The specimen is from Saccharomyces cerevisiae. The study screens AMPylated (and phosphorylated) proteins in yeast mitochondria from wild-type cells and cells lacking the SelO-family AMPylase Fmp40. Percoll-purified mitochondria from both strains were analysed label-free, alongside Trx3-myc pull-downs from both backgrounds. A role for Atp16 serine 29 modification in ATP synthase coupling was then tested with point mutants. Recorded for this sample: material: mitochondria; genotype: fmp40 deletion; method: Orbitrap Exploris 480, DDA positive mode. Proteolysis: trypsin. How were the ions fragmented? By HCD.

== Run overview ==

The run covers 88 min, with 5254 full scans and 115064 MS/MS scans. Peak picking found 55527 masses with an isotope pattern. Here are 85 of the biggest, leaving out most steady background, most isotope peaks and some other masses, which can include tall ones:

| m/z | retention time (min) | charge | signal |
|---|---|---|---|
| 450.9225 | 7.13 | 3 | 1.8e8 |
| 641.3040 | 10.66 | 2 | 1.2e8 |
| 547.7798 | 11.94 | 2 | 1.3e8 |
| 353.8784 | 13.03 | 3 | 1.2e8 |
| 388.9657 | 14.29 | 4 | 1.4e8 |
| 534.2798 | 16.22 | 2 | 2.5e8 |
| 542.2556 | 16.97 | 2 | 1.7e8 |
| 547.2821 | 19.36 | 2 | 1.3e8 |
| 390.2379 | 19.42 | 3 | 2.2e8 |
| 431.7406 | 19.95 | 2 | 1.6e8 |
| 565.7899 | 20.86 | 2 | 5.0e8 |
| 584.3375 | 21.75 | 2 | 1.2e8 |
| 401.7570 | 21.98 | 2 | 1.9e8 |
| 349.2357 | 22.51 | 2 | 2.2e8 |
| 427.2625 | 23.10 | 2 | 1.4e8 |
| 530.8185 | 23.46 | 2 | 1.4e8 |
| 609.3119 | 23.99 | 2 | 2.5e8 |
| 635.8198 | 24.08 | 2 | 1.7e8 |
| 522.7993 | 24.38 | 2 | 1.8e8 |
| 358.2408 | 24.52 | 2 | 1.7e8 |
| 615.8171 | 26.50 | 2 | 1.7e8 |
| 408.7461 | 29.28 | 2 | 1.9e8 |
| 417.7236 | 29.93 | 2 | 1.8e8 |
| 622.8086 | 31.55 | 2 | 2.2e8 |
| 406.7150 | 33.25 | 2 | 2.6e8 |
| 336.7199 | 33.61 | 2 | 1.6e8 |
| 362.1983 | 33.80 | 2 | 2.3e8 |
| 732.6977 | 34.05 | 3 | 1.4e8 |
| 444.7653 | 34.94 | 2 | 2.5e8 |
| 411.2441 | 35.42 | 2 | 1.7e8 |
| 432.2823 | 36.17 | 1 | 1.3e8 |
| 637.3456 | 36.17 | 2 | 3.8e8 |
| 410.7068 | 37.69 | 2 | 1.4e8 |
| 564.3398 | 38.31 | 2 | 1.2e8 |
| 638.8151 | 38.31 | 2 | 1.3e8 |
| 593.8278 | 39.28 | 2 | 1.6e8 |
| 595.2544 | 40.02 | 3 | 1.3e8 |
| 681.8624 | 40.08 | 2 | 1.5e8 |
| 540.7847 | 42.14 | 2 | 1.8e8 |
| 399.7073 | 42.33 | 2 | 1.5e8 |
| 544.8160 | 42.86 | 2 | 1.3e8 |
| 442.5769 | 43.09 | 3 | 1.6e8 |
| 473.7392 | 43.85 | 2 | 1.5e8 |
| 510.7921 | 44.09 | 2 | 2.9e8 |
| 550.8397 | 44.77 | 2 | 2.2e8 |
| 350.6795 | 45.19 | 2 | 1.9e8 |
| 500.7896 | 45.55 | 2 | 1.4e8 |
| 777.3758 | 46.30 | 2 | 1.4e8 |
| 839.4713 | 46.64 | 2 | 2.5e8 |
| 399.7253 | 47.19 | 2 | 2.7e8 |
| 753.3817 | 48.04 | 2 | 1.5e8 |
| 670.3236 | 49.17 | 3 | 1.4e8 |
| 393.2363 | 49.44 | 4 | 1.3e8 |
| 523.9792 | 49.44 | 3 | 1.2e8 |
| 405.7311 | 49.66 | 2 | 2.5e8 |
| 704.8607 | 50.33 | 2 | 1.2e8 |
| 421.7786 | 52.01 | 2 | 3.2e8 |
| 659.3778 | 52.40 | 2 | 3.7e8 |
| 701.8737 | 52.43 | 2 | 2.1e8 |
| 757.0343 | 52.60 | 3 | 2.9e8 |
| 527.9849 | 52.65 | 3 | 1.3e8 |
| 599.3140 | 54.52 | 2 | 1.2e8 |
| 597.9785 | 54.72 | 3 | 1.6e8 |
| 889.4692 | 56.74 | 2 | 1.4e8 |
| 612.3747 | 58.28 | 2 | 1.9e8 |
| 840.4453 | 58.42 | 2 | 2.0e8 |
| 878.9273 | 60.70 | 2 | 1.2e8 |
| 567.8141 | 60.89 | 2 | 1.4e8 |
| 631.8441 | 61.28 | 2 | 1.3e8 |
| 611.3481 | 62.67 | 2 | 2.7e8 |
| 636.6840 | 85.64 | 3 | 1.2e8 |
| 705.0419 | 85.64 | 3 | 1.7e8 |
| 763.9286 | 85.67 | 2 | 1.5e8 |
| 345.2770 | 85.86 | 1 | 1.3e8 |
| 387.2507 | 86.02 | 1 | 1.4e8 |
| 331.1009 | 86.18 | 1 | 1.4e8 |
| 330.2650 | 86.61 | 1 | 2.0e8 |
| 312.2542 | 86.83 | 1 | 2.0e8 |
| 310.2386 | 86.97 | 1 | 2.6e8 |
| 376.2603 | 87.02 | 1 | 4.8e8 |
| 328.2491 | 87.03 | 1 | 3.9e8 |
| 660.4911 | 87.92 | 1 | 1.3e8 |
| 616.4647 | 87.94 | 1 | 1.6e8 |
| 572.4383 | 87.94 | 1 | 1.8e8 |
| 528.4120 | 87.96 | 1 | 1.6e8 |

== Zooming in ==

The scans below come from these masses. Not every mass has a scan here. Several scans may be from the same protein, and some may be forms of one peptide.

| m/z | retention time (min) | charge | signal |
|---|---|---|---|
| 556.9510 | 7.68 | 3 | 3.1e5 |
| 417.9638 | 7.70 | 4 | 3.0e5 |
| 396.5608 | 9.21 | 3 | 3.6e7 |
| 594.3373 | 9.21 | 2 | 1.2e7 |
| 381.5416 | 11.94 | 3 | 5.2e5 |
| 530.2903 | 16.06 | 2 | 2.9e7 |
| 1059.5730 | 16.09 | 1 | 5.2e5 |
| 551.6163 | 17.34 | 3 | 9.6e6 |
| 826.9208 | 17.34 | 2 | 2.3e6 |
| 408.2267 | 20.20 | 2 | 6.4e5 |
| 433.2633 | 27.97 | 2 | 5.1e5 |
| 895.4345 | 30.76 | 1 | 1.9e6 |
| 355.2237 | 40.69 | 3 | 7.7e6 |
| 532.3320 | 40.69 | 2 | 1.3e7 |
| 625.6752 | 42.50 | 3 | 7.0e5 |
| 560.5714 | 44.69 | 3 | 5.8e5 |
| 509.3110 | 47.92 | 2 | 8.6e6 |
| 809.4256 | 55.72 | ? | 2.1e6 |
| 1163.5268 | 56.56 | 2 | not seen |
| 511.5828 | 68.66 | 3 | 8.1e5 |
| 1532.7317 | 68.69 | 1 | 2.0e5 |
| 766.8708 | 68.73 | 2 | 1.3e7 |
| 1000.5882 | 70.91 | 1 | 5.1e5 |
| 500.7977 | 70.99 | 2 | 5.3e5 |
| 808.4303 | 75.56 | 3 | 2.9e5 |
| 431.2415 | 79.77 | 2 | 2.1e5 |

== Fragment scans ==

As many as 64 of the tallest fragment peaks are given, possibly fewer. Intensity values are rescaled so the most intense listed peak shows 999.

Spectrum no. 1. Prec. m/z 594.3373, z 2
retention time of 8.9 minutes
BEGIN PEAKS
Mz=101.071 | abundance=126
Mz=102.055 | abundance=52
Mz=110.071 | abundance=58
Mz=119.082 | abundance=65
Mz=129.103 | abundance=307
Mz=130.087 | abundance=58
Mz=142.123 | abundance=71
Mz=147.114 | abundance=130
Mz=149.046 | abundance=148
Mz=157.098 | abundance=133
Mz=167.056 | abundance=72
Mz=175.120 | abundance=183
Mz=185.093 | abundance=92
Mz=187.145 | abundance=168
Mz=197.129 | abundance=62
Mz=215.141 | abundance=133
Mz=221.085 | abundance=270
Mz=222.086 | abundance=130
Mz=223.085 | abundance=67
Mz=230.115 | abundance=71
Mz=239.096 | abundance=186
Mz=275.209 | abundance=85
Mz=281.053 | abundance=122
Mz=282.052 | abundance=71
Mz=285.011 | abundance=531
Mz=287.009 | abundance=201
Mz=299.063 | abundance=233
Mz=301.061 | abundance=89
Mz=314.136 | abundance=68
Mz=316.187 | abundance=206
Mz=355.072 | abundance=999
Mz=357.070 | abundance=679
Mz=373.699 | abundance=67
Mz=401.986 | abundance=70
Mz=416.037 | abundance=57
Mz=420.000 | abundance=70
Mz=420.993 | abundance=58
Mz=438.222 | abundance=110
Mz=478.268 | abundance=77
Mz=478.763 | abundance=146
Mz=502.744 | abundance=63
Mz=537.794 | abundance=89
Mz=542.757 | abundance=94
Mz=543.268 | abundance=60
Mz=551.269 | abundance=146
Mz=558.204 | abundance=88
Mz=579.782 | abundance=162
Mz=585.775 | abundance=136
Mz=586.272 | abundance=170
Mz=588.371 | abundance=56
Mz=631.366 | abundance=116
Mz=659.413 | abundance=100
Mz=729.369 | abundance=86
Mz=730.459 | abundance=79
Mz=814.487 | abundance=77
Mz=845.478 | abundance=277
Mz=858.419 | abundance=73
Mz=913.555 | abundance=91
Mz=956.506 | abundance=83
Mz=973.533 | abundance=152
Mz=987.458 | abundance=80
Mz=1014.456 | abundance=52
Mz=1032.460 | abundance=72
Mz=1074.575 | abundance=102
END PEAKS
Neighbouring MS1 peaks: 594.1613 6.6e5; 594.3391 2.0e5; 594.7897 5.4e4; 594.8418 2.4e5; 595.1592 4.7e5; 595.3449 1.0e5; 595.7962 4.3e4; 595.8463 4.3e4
Leading candidate: ITQDAAEAIKK
Probability correct: 99%
Source protein: Isocitrate dehydrogenase [NADP], mitochondrial (IDP1, P21954)
Peak annotations: 129.10 is y(1)-18, 845.48 is y(8), 187.15 is a(2), 973.53 is y(9), 478.76 is y(9)-17^2, 215.14 is b(2), 147.11 is y(1), 101.07 is immonium Q, 1074.58 is y(10), 659.41 is y(6), 537.79 is y(10)^2, 275.21 is y(2), 956.51 is y(9)-17, 730.46 is y(7), 478.27 is y(9)-18^2, 197.13 is b(2)-18, 130.09 is y(1)-17, 588.37 is y(5), 102.06 is immonium E

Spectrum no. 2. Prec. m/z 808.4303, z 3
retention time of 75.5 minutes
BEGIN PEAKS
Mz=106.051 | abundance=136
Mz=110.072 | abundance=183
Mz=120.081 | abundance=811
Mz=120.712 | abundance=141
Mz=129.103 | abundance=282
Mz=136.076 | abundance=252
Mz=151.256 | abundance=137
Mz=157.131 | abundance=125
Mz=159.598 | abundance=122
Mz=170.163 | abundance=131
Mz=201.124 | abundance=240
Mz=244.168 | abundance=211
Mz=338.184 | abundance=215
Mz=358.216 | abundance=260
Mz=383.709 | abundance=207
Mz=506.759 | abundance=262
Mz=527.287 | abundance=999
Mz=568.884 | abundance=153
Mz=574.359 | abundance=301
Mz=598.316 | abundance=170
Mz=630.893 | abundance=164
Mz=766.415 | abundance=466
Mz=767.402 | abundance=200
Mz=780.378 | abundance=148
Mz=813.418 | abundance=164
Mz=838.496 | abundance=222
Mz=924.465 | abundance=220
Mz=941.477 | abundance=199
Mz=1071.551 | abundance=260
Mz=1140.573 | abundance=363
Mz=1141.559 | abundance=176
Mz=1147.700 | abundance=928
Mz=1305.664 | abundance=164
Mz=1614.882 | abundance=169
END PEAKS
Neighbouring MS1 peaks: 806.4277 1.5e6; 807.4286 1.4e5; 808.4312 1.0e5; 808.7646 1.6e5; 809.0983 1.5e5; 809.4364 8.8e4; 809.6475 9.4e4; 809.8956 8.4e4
Leading candidate: IPESWTVQAQLVFGTPAAPPGEK
Probability correct: 90%
Source protein: Putative nitroreductase HBN1 (HBN1, Q96VH4)
Peak annotations: 527.29 is y(5), 120.08 is immonium F, 766.42 is y(8), 1140.57 is b(10), 129.10 is y(1)-18, 1071.55 is y(11), 201.12 is internal-TV, 383.71 is y(8)^2, 941.48 is b(8), 598.32 is y(6), 813.42 is b(7)

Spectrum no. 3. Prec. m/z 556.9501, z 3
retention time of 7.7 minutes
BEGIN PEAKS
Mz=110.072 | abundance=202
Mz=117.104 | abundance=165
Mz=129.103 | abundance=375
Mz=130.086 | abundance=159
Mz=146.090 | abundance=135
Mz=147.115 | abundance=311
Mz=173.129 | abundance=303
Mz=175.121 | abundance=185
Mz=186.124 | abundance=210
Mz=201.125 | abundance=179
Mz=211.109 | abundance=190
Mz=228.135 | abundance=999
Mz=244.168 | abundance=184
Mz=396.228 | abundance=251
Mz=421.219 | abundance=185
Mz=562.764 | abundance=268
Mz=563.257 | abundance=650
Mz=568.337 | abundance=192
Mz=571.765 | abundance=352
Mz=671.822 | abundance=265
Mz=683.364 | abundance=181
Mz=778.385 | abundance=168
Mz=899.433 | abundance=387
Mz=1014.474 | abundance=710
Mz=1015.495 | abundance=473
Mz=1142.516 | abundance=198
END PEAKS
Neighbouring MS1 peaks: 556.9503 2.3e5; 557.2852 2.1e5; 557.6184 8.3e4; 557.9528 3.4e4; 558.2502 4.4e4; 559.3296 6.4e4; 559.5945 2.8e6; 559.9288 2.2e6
Leading candidate: INVTVQN(deam)SEDKHQR
Probability correct: 98%
Source protein: Large ribosomal subunit protein uL6m (MRPL6, P32904)
Peak annotations: 228.14 is b(2), 1014.47 is y(8), 563.26 is y(9)-17^2, 899.43 is y(7), 571.77 is y(9)^2, 173.13 is internal-VT-28, 562.76 is y(9)-18^2, 671.82 is y(11)^2, 110.07 is immonium H, 1142.52 is y(9), 568.34 is y(4), 211.11 is b(2)-17, 175.12 is y(1), 683.36 is y(5), 201.13 is internal-VT, 778.39 is y(13)^2

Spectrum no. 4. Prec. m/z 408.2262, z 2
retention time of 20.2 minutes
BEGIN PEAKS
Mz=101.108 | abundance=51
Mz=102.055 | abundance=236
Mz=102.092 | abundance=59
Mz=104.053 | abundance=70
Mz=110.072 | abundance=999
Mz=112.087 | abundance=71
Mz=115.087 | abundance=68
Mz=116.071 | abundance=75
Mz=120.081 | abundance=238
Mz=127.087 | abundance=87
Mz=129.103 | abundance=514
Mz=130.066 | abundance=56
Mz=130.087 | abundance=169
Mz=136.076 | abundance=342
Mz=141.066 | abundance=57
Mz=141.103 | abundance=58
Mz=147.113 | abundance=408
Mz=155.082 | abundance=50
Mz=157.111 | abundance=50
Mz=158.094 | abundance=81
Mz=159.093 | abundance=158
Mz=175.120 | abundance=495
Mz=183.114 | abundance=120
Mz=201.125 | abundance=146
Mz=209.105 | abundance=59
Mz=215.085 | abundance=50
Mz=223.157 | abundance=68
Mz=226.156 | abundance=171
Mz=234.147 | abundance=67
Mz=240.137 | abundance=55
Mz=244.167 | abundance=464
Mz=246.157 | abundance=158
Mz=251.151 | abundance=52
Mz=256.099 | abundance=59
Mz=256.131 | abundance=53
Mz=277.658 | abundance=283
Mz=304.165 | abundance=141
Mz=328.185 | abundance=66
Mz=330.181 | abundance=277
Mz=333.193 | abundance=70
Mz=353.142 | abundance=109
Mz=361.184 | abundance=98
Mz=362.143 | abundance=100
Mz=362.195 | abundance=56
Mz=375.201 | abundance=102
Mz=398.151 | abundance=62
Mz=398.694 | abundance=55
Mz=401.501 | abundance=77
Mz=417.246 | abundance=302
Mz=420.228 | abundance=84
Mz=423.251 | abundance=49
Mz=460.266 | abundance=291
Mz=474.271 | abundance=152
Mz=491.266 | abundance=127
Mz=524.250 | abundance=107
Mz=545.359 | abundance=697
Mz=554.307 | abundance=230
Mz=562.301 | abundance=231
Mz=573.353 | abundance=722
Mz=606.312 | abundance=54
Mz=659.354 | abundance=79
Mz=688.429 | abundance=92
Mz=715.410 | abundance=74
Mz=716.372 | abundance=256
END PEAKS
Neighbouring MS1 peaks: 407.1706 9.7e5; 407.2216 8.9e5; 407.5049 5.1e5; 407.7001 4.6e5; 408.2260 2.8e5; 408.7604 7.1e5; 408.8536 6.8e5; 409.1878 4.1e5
Leading candidate: VGPAASWK
Probability correct: 99%
Source protein: Phosphatidylinositol-3-phosphatase SAC1 (SAC1, P32368)
Peak annotations: 129.10 is a(2), 147.11 is y(1), 330.18 is y(6)^2, 716.37 is y(7), 562.30 is y(5), 226.16 is a(3), 130.09 is y(1)-17, 159.09 is immonium W, 491.27 is y(4), 420.23 is y(3), 659.35 is y(6), 333.19 is y(2), 240.14 is internal-PAA, 101.11 is immonium K

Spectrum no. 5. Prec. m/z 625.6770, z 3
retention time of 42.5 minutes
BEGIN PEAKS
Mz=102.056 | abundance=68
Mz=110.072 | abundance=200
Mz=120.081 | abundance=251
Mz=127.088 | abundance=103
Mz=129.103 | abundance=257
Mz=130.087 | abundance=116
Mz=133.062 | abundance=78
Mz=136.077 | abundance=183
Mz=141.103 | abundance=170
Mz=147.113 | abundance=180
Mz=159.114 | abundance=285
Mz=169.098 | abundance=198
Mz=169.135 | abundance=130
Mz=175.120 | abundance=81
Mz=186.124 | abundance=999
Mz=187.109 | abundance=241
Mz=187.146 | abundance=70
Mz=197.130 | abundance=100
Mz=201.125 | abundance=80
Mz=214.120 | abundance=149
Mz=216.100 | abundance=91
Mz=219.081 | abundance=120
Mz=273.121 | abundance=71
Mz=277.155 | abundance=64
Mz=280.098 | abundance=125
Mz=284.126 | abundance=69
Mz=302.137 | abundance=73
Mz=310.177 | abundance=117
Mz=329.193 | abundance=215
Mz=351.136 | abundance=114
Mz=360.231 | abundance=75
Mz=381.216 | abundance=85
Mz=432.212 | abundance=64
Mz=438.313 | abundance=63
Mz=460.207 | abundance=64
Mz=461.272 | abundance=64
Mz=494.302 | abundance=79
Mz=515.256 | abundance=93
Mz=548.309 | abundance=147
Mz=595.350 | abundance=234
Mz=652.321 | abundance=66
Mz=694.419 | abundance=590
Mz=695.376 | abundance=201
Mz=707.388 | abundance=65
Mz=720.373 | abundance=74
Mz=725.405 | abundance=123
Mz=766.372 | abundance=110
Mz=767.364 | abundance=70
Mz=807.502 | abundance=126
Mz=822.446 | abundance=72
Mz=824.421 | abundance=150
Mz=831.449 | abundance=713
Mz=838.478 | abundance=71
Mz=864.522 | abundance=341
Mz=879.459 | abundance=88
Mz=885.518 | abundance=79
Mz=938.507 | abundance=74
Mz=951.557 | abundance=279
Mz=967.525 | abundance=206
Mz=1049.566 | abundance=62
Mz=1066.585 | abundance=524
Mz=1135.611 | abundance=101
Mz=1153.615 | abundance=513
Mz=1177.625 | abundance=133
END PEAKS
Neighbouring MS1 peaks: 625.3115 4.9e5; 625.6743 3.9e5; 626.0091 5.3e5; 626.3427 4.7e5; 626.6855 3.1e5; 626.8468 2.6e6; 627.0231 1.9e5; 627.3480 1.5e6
Leading candidate: NVPVRDGVTIEFSTNVK
Probability correct: 90%
Source protein: Large ribosomal subunit protein uL6A (RPL9A, P05738) (or a close relative)
Peak annotations: 186.12 is a(2), 831.45 is y(15)^2, 129.10 is y(1)-18, 120.08 is immonium F, 695.38 is y(6), 147.11 is y(1), 824.42 is y(7), 214.12 is b(2), 548.31 is y(5), 1177.63 is y(11)-17, 130.09 is y(1)-17, 360.23 is y(3), 938.51 is b(9), 720.37 is b(7)-18, 822.45 is y(15)-18^2, 102.06 is immonium E, 461.27 is y(4)

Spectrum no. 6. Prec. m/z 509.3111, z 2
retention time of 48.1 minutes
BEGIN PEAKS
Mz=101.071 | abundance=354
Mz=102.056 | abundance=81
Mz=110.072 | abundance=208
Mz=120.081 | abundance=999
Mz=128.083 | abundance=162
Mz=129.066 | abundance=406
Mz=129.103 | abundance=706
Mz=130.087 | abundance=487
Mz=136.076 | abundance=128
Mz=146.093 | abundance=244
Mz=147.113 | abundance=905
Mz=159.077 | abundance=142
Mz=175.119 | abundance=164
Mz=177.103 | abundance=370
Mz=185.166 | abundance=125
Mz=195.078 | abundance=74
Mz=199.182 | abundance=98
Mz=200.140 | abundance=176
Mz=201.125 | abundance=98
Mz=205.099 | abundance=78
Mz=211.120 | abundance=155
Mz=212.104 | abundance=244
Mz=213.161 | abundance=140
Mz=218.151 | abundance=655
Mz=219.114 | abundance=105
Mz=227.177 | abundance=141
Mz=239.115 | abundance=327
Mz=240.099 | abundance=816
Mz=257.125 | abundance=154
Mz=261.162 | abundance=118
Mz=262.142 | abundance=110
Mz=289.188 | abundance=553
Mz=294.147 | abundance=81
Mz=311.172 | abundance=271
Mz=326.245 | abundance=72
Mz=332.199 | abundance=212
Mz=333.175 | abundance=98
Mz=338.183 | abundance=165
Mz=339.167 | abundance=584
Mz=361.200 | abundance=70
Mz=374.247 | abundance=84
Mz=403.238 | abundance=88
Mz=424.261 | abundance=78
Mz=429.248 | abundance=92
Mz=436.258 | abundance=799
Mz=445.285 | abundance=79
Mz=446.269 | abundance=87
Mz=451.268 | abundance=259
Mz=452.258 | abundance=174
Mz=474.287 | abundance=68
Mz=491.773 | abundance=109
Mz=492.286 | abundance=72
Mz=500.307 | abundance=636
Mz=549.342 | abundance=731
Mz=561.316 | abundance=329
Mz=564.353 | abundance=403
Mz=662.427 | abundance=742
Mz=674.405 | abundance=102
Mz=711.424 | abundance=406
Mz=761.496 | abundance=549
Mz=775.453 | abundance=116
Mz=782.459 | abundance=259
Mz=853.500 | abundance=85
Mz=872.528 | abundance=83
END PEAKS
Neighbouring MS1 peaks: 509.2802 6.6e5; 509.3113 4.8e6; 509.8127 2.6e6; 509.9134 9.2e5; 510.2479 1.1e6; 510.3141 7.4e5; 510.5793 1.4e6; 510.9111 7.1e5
Leading candidate: QQVLLFAAK
Probability correct: 99%
Source protein: Large ribosomal subunit protein uL6m (MRPL6, P32904)
Peak annotations: 120.08 is immonium F, 147.11 is y(1), 240.10 is b(2)-17, 436.26 is y(4), 662.43 is y(6), 549.34 is y(5), 129.10 is y(1)-18, 218.15 is y(2), 500.31 is precursor-18^2, 339.17 is b(3)-17, 289.19 is y(3), 761.50 is y(7), 130.09 is y(1)-17, 711.42 is b(6)-18, 564.35 is b(5)-18, 101.07 is a(1), 239.12 is b(2)-18, 451.27 is b(4)-18, 782.46 is b(7)-18, 332.20 is internal-LFA, 200.14 is y(2)-18, 452.26 is b(4)-17, 338.18 is b(3)-18, 257.13 is b(2), 227.18 is internal-LL, 213.16 is internal-VL, 185.17 is internal-VL-28, 261.16 is internal-LF, 219.11 is internal-FA, 201.13 is y(2)-17, 199.18 is internal-LL-28, 403.24 is internal-LFAA, 853.50 is b(8)-18, 374.25 is internal-LLF, 872.53 is y(8)-17, 445.29 is y(8)^2, 326.25 is internal-VLL

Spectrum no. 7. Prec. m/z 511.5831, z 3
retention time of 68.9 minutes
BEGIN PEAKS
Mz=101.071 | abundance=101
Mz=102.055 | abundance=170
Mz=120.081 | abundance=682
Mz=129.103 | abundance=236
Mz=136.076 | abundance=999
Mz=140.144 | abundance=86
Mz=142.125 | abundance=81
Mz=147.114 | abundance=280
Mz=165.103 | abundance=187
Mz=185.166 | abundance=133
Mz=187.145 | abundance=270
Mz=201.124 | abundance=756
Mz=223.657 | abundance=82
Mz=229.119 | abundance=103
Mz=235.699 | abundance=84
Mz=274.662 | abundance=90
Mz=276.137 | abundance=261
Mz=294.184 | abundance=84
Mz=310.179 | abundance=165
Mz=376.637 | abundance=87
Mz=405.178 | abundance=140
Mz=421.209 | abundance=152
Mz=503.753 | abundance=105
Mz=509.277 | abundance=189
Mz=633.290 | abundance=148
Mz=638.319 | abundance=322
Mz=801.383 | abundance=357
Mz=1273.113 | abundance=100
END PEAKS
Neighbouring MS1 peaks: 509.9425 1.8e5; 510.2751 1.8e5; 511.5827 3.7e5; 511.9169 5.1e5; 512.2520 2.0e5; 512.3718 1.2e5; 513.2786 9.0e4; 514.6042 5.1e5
Leading candidate: DIFQEVYEAQYK
Probability correct: 99%
Source protein: Isocitrate dehydrogenase [NADP], mitochondrial (IDP1, P21954)
Peak annotations: 136.08 is immonium Y, 201.12 is a(2), 120.08 is immonium F, 801.38 is y(6), 638.32 is y(5), 147.11 is y(1), 276.14 is internal-FQ, 129.10 is y(1)-18, 509.28 is y(4), 102.06 is immonium E, 310.18 is y(2), 421.21 is y(3)-17, 633.29 is b(5), 405.18 is internal-FQE, 229.12 is b(2), 101.07 is immonium Q

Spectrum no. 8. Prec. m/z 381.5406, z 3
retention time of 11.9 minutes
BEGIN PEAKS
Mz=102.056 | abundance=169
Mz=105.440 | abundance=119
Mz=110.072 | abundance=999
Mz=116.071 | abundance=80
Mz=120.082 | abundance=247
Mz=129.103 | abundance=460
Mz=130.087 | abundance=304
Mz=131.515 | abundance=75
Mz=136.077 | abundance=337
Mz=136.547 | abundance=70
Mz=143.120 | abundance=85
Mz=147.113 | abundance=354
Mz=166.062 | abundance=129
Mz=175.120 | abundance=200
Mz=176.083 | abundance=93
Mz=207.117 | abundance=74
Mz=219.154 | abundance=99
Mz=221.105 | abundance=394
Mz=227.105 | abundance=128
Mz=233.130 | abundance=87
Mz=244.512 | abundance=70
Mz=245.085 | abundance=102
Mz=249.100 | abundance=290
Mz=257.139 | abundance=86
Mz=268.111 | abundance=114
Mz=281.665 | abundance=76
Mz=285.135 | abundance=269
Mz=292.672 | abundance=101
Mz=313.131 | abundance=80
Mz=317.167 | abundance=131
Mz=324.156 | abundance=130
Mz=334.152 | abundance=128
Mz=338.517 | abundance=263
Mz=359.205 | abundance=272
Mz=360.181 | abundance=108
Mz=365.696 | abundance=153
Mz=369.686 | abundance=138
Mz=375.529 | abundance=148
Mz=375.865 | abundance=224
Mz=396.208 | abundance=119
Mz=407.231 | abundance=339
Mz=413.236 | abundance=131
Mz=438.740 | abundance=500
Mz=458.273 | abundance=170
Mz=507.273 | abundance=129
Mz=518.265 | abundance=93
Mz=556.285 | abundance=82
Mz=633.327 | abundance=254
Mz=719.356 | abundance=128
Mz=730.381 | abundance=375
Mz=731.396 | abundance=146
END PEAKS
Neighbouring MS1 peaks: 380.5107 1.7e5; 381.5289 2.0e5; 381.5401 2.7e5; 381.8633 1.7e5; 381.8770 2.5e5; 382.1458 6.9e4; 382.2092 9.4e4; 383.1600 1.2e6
Leading candidate: KFHPPEPYK
Probability correct: 98%
Source protein: Large ribosomal subunit protein uL6m (MRPL6, P32904)
Peak annotations: 110.07 is immonium H, 129.10 is y(1)-18, 730.38 is y(6), 147.11 is y(1), 407.23 is y(3), 136.08 is immonium Y, 130.09 is y(1)-17, 285.14 is internal-FH, 633.33 is y(5), 120.08 is immonium F, 375.87 is precursor-17^3, 102.06 is immonium E, 365.70 is y(6)^2, 375.53 is precursor-18^3, 317.17 is y(5)^2, 413.24 is b(3), 324.16 is internal-PPE, 227.11 is internal-PE, 719.36 is b(6)-17, 396.21 is b(3)-17, 360.18 is b(6)-17^2, 518.27 is y(4)-18, 257.14 is internal-FH-28, 207.12 is b(3)^2

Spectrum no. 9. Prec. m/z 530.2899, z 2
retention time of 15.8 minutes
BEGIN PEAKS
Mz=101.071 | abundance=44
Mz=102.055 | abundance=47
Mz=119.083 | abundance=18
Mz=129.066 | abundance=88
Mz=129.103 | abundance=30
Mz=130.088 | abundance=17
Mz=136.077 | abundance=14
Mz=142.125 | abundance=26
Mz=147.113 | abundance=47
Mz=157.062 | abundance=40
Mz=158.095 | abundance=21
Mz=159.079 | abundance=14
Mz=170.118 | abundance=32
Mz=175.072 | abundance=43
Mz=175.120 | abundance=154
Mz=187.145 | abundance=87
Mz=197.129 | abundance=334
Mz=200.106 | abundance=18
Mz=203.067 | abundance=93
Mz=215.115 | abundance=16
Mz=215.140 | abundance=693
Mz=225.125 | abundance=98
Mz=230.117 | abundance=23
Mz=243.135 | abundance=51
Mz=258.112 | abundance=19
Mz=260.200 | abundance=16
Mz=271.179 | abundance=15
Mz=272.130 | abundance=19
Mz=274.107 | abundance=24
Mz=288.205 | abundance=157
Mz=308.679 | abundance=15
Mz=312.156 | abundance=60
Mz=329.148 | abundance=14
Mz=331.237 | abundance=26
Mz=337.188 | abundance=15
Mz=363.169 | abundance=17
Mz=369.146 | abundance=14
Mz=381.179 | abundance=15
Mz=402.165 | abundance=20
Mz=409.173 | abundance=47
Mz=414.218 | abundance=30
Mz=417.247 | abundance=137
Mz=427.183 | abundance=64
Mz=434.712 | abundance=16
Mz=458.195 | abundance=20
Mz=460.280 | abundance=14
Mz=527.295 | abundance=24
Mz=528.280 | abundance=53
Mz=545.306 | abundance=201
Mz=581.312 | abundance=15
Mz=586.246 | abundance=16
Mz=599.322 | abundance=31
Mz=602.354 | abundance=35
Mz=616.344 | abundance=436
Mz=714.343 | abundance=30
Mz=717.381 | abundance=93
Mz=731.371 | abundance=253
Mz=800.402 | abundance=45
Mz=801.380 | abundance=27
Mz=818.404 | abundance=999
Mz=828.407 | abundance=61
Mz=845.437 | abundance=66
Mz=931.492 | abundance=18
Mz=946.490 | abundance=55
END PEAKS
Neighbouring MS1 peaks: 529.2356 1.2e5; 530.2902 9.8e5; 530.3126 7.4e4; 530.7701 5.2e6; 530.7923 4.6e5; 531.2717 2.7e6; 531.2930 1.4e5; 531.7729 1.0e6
Against scan 1, the neutral mass is about 128.09 Da lighter. Shared peaks include scan 1's b(2) and y(1). Shifted by that mass: that scan's y(5) to 460.28 (y(4) here), y(7) to 602.35 (y(6) here), y(8) to 717.38 (y(7) here), y(9) to 845.44 (y(8) here), y(10) to 946.49 (y(9) here).
Leading candidate: ITQDAAEAIK
Probability correct: 99%
Source protein: Isocitrate dehydrogenase [NADP], mitochondrial (IDP1, P21954)
Peak annotations: 215.14 is b(2), 197.13 is b(2)-18, 717.38 is y(7), 187.15 is a(2), 845.44 is y(8), 828.41 is y(8)-17, 946.49 is y(9), 102.06 is immonium E, 147.11 is y(1), 101.07 is immonium Q, 602.35 is y(6), 129.10 is y(1)-18, 414.22 is y(8)-18^2, 331.24 is y(3), 258.11 is internal-DAA, 130.09 is y(1)-17, 260.20 is y(2), 460.28 is y(4)
Further peaks fit a co-eluting peptide: EISDAQEIR, 2+, precursor 530.77. Ions: 175.12 is y(1), 243.14 is b(2), 288.21 is y(2), 417.25 is y(3), 545.31 is y(4), 616.34 is y(5), 731.37 is y(6), 818.40 is y(7), 931.49 is y(8)

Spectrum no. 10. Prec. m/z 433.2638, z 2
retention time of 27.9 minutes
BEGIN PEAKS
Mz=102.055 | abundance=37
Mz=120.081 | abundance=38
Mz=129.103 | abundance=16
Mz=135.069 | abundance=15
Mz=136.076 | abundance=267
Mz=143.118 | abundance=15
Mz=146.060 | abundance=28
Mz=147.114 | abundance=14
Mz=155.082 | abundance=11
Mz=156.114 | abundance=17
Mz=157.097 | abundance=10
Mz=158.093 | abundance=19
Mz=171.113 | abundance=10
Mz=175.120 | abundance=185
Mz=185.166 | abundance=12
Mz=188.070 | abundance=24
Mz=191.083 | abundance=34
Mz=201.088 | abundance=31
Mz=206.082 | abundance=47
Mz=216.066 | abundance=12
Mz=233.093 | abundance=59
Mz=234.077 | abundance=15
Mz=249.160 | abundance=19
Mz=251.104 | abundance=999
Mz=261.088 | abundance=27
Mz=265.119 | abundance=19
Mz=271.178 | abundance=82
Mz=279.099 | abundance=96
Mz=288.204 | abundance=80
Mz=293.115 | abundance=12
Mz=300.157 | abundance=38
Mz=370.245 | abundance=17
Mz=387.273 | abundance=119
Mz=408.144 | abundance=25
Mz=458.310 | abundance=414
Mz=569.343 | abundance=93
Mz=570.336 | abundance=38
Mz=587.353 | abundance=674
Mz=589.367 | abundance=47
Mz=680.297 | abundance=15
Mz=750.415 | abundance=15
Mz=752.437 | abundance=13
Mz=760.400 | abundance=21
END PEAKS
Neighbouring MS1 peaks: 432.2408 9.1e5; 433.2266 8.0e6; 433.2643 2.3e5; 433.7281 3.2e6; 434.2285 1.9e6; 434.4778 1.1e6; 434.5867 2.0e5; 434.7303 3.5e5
Leading candidate: LYTTVIR
Probability correct: 99%
Source protein: Glutathione S-transferase omega-like 2 (ECM4, P36156)
Peak annotations: 136.08 is immonium Y, 175.12 is y(1), 387.27 is y(3), 271.18 is y(2)-17, 288.20 is y(2), 589.37 is y(5), 249.16 is a(2), 158.09 is y(1)-17, 370.25 is y(3)-17, 752.44 is y(6)

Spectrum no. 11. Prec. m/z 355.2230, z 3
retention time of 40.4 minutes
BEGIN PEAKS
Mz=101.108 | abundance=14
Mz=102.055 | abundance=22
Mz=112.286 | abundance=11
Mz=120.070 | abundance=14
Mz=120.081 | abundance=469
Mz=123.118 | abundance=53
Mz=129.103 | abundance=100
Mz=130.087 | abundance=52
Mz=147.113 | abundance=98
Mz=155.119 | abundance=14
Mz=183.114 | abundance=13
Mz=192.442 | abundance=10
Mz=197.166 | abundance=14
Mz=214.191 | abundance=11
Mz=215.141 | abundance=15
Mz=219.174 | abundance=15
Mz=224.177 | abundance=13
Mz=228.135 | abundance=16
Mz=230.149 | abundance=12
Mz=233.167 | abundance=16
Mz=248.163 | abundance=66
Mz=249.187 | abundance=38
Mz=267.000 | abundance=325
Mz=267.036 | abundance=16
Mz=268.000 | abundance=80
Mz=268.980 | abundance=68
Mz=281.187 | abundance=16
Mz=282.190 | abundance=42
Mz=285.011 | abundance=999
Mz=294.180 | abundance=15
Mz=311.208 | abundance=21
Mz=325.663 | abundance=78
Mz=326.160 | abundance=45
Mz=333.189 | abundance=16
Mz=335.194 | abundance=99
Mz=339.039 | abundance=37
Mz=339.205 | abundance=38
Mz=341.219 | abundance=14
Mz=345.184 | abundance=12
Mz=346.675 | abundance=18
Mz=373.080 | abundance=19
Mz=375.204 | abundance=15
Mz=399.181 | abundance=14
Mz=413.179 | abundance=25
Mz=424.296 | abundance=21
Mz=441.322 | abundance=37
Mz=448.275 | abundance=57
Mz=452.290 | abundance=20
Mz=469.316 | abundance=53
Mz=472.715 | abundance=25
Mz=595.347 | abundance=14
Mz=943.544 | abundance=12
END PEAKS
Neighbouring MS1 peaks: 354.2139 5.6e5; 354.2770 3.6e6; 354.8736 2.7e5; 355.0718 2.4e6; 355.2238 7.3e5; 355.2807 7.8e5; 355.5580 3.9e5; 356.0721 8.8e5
Leading candidate: KLNLFLSTK
Probability correct: 99%
Source protein: Isocitrate dehydrogenase [NADP], mitochondrial (IDP1, P21954)
Peak annotations: 120.08 is immonium F, 129.10 is y(1)-18, 335.19 is y(3), 147.11 is y(1), 248.16 is y(2), 448.28 is y(4), 469.32 is b(4), 130.09 is y(1)-17, 339.21 is b(3)-17, 441.32 is a(4), 452.29 is b(4)-17, 375.20 is internal-NLF, 101.11 is a(1), 341.22 is internal-LNL, 595.35 is y(5), 224.18 is b(2)-18, 230.15 is y(2)-18, 214.19 is a(2)

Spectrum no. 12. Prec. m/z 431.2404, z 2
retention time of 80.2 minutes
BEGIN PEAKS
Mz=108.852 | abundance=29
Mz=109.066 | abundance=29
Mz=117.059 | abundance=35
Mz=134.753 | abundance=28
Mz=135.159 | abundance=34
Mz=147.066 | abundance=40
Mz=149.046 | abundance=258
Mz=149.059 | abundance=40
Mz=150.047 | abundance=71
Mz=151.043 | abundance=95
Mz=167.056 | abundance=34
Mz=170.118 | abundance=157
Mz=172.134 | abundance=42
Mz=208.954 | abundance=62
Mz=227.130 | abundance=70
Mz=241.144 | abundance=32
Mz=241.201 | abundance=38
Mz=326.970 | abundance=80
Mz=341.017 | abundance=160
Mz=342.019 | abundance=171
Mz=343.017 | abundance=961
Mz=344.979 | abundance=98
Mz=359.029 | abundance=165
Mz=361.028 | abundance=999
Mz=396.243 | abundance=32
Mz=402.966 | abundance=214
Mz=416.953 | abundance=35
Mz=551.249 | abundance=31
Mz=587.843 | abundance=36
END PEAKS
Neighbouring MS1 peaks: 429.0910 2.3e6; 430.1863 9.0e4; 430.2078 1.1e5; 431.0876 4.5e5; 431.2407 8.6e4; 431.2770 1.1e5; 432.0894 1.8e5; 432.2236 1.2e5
Leading candidate: unassigned

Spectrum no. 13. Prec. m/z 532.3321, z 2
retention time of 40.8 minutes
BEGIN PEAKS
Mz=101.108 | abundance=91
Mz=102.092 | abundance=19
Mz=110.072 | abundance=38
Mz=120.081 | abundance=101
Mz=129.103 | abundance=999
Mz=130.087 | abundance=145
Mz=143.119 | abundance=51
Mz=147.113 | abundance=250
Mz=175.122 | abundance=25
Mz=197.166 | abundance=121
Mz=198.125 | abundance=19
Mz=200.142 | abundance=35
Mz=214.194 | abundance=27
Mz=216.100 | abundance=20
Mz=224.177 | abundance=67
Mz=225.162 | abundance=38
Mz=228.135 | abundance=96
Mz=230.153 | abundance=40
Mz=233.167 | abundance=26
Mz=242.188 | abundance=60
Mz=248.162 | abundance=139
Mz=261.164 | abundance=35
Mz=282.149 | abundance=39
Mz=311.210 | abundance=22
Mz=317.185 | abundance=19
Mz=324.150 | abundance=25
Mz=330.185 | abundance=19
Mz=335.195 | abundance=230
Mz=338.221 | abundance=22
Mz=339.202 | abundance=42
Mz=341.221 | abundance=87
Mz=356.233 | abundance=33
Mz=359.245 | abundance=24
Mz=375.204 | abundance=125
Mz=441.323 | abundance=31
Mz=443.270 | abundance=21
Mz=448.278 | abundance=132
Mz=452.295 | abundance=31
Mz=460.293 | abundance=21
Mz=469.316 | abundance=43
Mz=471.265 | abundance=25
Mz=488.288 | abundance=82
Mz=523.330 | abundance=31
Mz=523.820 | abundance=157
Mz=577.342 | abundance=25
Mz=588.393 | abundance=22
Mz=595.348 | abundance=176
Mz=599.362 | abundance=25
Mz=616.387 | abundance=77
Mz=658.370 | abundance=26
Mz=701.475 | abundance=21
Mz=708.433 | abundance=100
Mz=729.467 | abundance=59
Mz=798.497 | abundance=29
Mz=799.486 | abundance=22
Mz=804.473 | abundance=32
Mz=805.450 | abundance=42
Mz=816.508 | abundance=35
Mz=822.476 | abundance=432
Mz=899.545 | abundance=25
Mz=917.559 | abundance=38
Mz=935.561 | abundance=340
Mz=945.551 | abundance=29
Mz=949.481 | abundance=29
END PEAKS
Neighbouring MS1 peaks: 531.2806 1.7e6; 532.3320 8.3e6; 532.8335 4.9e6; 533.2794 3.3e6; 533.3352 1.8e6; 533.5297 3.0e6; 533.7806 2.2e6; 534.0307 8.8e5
Same neutral mass as scan 11, in a different charge state and at about the same time. Shared peaks include that scan's b(4), y(1), y(2), y(3), y(4) and y(5).
Leading candidate: KLNLFLSTK
Probability correct: 99%
Source protein: Isocitrate dehydrogenase [NADP], mitochondrial (IDP1, P21954)
Peak annotations: 129.10 is y(1)-18, 822.48 is y(7), 935.56 is y(8), 147.11 is y(1), 335.20 is y(3), 595.35 is y(5), 523.82 is precursor-17^2, 130.09 is y(1)-17, 248.16 is y(2), 448.28 is y(4), 375.20 is internal-NLF, 120.08 is immonium F, 708.43 is y(6), 228.14 is internal-LN, 101.11 is a(1), 341.22 is internal-LNL, 488.29 is internal-LNLF, 616.39 is b(5), 224.18 is b(2)-18, 242.19 is b(2), 729.47 is b(6), 469.32 is b(4), 339.20 is b(3)-17, 805.45 is y(7)-17, 230.15 is y(2)-18, 917.56 is b(8), 225.16 is b(2)-17, 816.51 is b(7), 200.14 is internal-LN-28, 356.23 is b(3), 804.47 is y(7)-18, 523.33 is precursor-18^2, 441.32 is a(4), 798.50 is b(7)-18, 214.19 is a(2), 599.36 is b(5)-17, 577.34 is y(5)-18, 899.55 is b(8)-18, 588.39 is a(5), 338.22 is b(3)-18, 701.48 is a(6), 317.19 is y(3)-18

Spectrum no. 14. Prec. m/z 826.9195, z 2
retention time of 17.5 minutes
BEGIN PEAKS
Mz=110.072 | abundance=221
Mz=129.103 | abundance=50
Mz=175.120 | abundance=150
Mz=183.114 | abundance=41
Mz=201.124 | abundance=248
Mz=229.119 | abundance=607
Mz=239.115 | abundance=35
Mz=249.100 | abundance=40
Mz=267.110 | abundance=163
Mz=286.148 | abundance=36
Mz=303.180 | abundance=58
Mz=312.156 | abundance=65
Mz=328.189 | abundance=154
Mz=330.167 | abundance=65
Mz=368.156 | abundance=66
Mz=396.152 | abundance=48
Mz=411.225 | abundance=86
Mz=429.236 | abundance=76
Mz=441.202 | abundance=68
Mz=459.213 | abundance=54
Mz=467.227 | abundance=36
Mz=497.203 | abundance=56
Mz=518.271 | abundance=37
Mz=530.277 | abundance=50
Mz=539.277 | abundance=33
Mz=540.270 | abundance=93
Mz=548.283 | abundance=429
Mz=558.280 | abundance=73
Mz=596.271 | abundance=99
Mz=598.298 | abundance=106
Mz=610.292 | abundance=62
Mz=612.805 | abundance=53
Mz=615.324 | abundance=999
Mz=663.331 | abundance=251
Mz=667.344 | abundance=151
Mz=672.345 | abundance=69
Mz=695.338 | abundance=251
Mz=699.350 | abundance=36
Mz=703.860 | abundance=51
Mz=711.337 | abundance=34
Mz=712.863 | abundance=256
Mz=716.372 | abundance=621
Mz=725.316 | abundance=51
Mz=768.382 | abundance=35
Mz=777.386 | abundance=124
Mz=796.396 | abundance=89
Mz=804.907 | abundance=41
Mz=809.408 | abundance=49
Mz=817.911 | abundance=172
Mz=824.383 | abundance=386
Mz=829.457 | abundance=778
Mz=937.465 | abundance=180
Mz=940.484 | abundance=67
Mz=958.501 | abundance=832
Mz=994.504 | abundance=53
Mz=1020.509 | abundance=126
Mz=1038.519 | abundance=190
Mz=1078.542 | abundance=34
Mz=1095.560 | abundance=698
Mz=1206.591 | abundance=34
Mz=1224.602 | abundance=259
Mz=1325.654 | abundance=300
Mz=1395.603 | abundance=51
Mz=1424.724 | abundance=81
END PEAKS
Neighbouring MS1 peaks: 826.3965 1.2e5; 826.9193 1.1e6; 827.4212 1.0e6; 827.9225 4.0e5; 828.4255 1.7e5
Leading candidate: VEVTEHELTPSQQR
Probability correct: 99%
Source protein: Large ribosomal subunit protein uL30m (MRPL33, P20084)
Peak annotations: 615.32 is y(5), 958.50 is y(8), 829.46 is y(7), 1095.56 is y(9), 716.37 is y(6), 229.12 is b(2), 548.28 is y(9)^2, 824.38 is b(7), 1325.65 is y(11), 1224.60 is y(10), 712.86 is y(12)^2, 695.34 is b(6), 663.33 is y(11)^2, 201.12 is a(2), 110.07 is immonium H, 1038.52 is b(9), 937.47 is b(8), 817.91 is precursor-18^2, 267.11 is internal-EH, 328.19 is b(3), 667.34 is a(6), 175.12 is y(1), 1020.51 is b(9)-18, 777.39 is y(13)^2, 598.30 is y(5)-17, 540.27 is b(5)-18, 411.23 is b(4)-18, 1424.72 is y(12), 429.24 is b(4), 558.28 is b(5), 940.48 is y(8)-18, 368.16 is internal-TEH, 312.16 is internal-EVT-18, 330.17 is internal-EVT, 303.18 is y(2), 497.20 is internal-TEHE, 459.21 is internal-EVTE, 612.81 is y(10)^2, 703.86 is y(12)-18^2, 396.15 is internal-EHE, 249.10 is internal-EH-18, 518.27 is y(4), 467.23 is internal-VTEH, 699.35 is y(6)-17, 239.12 is internal-EH-28, 768.38 is y(13)-18^2, 1206.59 is y(10)-18, 1078.54 is y(9)-17, 539.28 is y(9)-18^2

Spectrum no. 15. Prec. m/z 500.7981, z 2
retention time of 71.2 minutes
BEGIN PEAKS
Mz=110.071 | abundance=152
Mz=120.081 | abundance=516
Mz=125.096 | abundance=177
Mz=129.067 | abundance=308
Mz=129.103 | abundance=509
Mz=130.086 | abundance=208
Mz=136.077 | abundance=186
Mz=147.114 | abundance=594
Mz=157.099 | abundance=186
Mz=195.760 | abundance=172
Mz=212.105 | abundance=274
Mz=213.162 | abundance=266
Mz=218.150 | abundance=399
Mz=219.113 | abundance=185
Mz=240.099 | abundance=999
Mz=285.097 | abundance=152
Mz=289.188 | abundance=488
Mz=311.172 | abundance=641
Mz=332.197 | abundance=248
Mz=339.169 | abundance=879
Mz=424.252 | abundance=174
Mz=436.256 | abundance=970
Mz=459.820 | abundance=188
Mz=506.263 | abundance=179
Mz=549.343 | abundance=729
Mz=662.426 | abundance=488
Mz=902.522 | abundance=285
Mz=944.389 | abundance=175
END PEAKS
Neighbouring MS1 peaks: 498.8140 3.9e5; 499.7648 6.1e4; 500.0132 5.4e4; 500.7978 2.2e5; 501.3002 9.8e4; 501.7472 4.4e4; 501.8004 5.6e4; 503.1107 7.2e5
Against scan 6, the neutral mass is about 17.03 Da lighter. The peaks in common include scan 6's y(1), y(2), y(3), y(4), y(5) and y(6). Shifted by that mass: scan 6's b(2) to 240.10.
Leading candidate: (pyro)-QQVLLFAAK
Probability correct: 99%
Source protein: Large ribosomal subunit protein uL6m (MRPL6, P32904)
Peak annotations: 240.10 is b(2), 436.26 is y(4), 339.17 is b(3), 549.34 is y(5), 311.17 is a(3), 147.11 is y(1), 120.08 is immonium F, 129.10 is y(1)-18, 289.19 is y(3), 662.43 is y(6), 218.15 is y(2), 212.11 is a(2), 213.16 is internal-VL, 332.20 is internal-LFA, 130.09 is y(1)-17, 219.11 is internal-FA

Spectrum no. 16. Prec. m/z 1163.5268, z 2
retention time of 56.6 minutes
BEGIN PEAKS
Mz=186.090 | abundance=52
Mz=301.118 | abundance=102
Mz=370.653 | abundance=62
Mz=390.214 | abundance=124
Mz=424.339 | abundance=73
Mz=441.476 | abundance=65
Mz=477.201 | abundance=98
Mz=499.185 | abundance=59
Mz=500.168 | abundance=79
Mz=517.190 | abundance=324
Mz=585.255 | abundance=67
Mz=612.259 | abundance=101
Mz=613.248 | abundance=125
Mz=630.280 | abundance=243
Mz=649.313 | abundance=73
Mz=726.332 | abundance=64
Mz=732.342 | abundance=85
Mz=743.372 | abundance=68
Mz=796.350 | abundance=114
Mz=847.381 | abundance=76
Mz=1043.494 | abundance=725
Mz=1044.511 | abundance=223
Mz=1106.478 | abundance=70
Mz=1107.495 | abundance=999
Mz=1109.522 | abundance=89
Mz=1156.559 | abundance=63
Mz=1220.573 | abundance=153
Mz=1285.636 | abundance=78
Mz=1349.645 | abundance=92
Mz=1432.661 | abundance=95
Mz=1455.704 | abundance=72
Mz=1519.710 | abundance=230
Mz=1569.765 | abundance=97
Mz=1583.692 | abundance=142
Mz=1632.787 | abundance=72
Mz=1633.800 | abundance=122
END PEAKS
Leading candidate: TDNADILSM(ox)EIPVDM(ox)MQSAGR
Probability correct: 85%
Source protein: Small ribosomal subunit protein bS21m (MRP21, P38175)
Peak annotations: 1107.50 is y(10), 517.19 is b(5), 630.28 is b(6), 1220.57 is y(11), 1583.69 is y(14), 613.25 is b(6)-17, 390.21 is y(4), 1633.80 is y(15)-64 isotope, 796.35 is y(7), 301.12 is internal-DNA, 612.26 is b(6)-18, 477.20 is internal-LSM(ox)E, 1432.66 is y(13)-64, 1349.65 is y(12), 500.17 is b(5)-17, 1285.64 is y(12)-64, 847.38 is y(8)-64, 649.31 is y(6), 1632.79 is y(15)-64, 1106.48 is b(10), 743.37 is b(7), 726.33 is b(7)-17, 499.19 is b(5)-18, 186.09 is internal-NA

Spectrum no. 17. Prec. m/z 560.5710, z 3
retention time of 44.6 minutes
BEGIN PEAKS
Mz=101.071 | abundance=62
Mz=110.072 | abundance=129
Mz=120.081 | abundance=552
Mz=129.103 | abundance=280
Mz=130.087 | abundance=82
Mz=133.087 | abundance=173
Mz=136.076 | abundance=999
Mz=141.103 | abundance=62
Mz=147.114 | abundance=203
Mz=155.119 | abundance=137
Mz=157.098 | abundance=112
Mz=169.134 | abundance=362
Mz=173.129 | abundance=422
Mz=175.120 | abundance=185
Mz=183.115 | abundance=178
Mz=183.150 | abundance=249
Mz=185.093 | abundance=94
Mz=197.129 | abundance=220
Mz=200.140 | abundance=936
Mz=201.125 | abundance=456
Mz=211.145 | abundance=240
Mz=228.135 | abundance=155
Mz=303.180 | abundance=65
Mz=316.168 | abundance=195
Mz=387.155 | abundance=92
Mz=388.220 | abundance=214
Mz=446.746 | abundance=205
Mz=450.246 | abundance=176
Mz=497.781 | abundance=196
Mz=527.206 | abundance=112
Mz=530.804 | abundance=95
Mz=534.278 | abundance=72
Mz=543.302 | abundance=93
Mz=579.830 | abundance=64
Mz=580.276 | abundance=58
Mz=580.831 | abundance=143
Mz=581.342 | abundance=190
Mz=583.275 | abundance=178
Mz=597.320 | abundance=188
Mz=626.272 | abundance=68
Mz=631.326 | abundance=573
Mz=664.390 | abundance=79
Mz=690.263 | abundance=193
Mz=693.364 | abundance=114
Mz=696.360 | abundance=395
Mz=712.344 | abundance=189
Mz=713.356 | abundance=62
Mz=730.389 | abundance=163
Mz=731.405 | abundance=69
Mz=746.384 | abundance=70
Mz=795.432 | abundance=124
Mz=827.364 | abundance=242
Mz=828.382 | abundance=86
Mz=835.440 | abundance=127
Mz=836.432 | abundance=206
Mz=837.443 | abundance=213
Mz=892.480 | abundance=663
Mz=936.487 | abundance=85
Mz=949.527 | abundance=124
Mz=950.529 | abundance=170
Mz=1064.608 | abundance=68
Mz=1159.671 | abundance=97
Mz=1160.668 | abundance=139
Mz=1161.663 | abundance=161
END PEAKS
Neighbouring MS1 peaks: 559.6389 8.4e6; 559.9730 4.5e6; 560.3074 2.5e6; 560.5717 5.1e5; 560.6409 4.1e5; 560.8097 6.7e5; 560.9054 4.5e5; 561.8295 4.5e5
Leading candidate: M(ox)GHGAGYYDDFFQR
Probability correct: 99%
Source protein: 5-formyltetrahydrofolate cyclo-ligase (FAU1, P40099)
Peak annotations: 136.08 is immonium Y, 120.08 is immonium F, 827.36 is y(6), 690.26 is b(7), 712.34 is y(5), 597.32 is y(4), 175.12 is y(1), 450.25 is y(3), 110.07 is immonium H, 527.21 is b(6), 626.27 is b(7)-64, 303.18 is y(2), 101.07 is immonium Q

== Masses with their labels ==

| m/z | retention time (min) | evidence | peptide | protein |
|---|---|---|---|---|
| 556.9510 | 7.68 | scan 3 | INVTVQN(deam)SEDKHQR | MRPL6 |
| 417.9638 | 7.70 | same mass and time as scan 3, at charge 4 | INVTVQN(deam)SEDKHQR | MRPL6 |
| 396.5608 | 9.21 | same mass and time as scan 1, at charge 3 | ITQDAAEAIKK | IDP1 |
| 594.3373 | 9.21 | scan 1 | ITQDAAEAIKK | IDP1 |
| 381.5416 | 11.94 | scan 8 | KFHPPEPYK | MRPL6 |
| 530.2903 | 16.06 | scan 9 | ITQDAAEAIK | IDP1 |
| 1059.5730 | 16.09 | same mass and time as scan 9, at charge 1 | ITQDAAEAIK | IDP1 |
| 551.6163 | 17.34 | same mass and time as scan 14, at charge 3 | VEVTEHELTPSQQR | MRPL33 |
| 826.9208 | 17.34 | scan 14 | VEVTEHELTPSQQR | MRPL33 |
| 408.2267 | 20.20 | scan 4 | VGPAASWK | SAC1 |
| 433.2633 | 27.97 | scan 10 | LYTTVIR | ECM4 |
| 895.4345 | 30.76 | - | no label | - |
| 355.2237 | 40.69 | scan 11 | KLNLFLSTK | IDP1 |
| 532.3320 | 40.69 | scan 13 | KLNLFLSTK | IDP1 |
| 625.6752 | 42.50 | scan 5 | NVPVRDGVTIEFSTNVK | RPL9A (or a close relative) |
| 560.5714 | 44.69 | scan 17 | M(ox)GHGAGYYDDFFQR | FAU1 |
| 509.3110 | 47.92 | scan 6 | QQVLLFAAK | MRPL6 |
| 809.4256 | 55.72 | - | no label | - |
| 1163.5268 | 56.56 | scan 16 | TDNADILSM(ox)EIPVDM(ox)MQSAGR | MRP21 |
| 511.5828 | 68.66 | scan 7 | DIFQEVYEAQYK | IDP1 |
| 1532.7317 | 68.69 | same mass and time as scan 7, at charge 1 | DIFQEVYEAQYK | IDP1 |
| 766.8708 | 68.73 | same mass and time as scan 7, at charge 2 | DIFQEVYEAQYK | IDP1 |
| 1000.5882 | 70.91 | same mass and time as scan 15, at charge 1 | (pyro)-QQVLLFAAK | MRPL6 |
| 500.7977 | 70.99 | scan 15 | (pyro)-QQVLLFAAK | MRPL6 |
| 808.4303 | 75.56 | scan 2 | IPESWTVQAQLVFGTPAAPPGEK | HBN1 |
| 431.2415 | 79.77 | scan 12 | no label | - |

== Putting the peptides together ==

- Scans 1, 7, 9, 11 and 13: 4 peptides of Isocitrate dehydrogenase [NADP], mitochondrial (IDP1, P21954). These scans cover residues 72-82, 221-229 and 242-253 of its 428 residues.
- Scans 3, 6, 8 and 15: 3 peptides of Large ribosomal subunit protein uL6m (MRPL6, P32904). These scans cover residues 84-97, 176-184 and 187-195 of its 214 residues.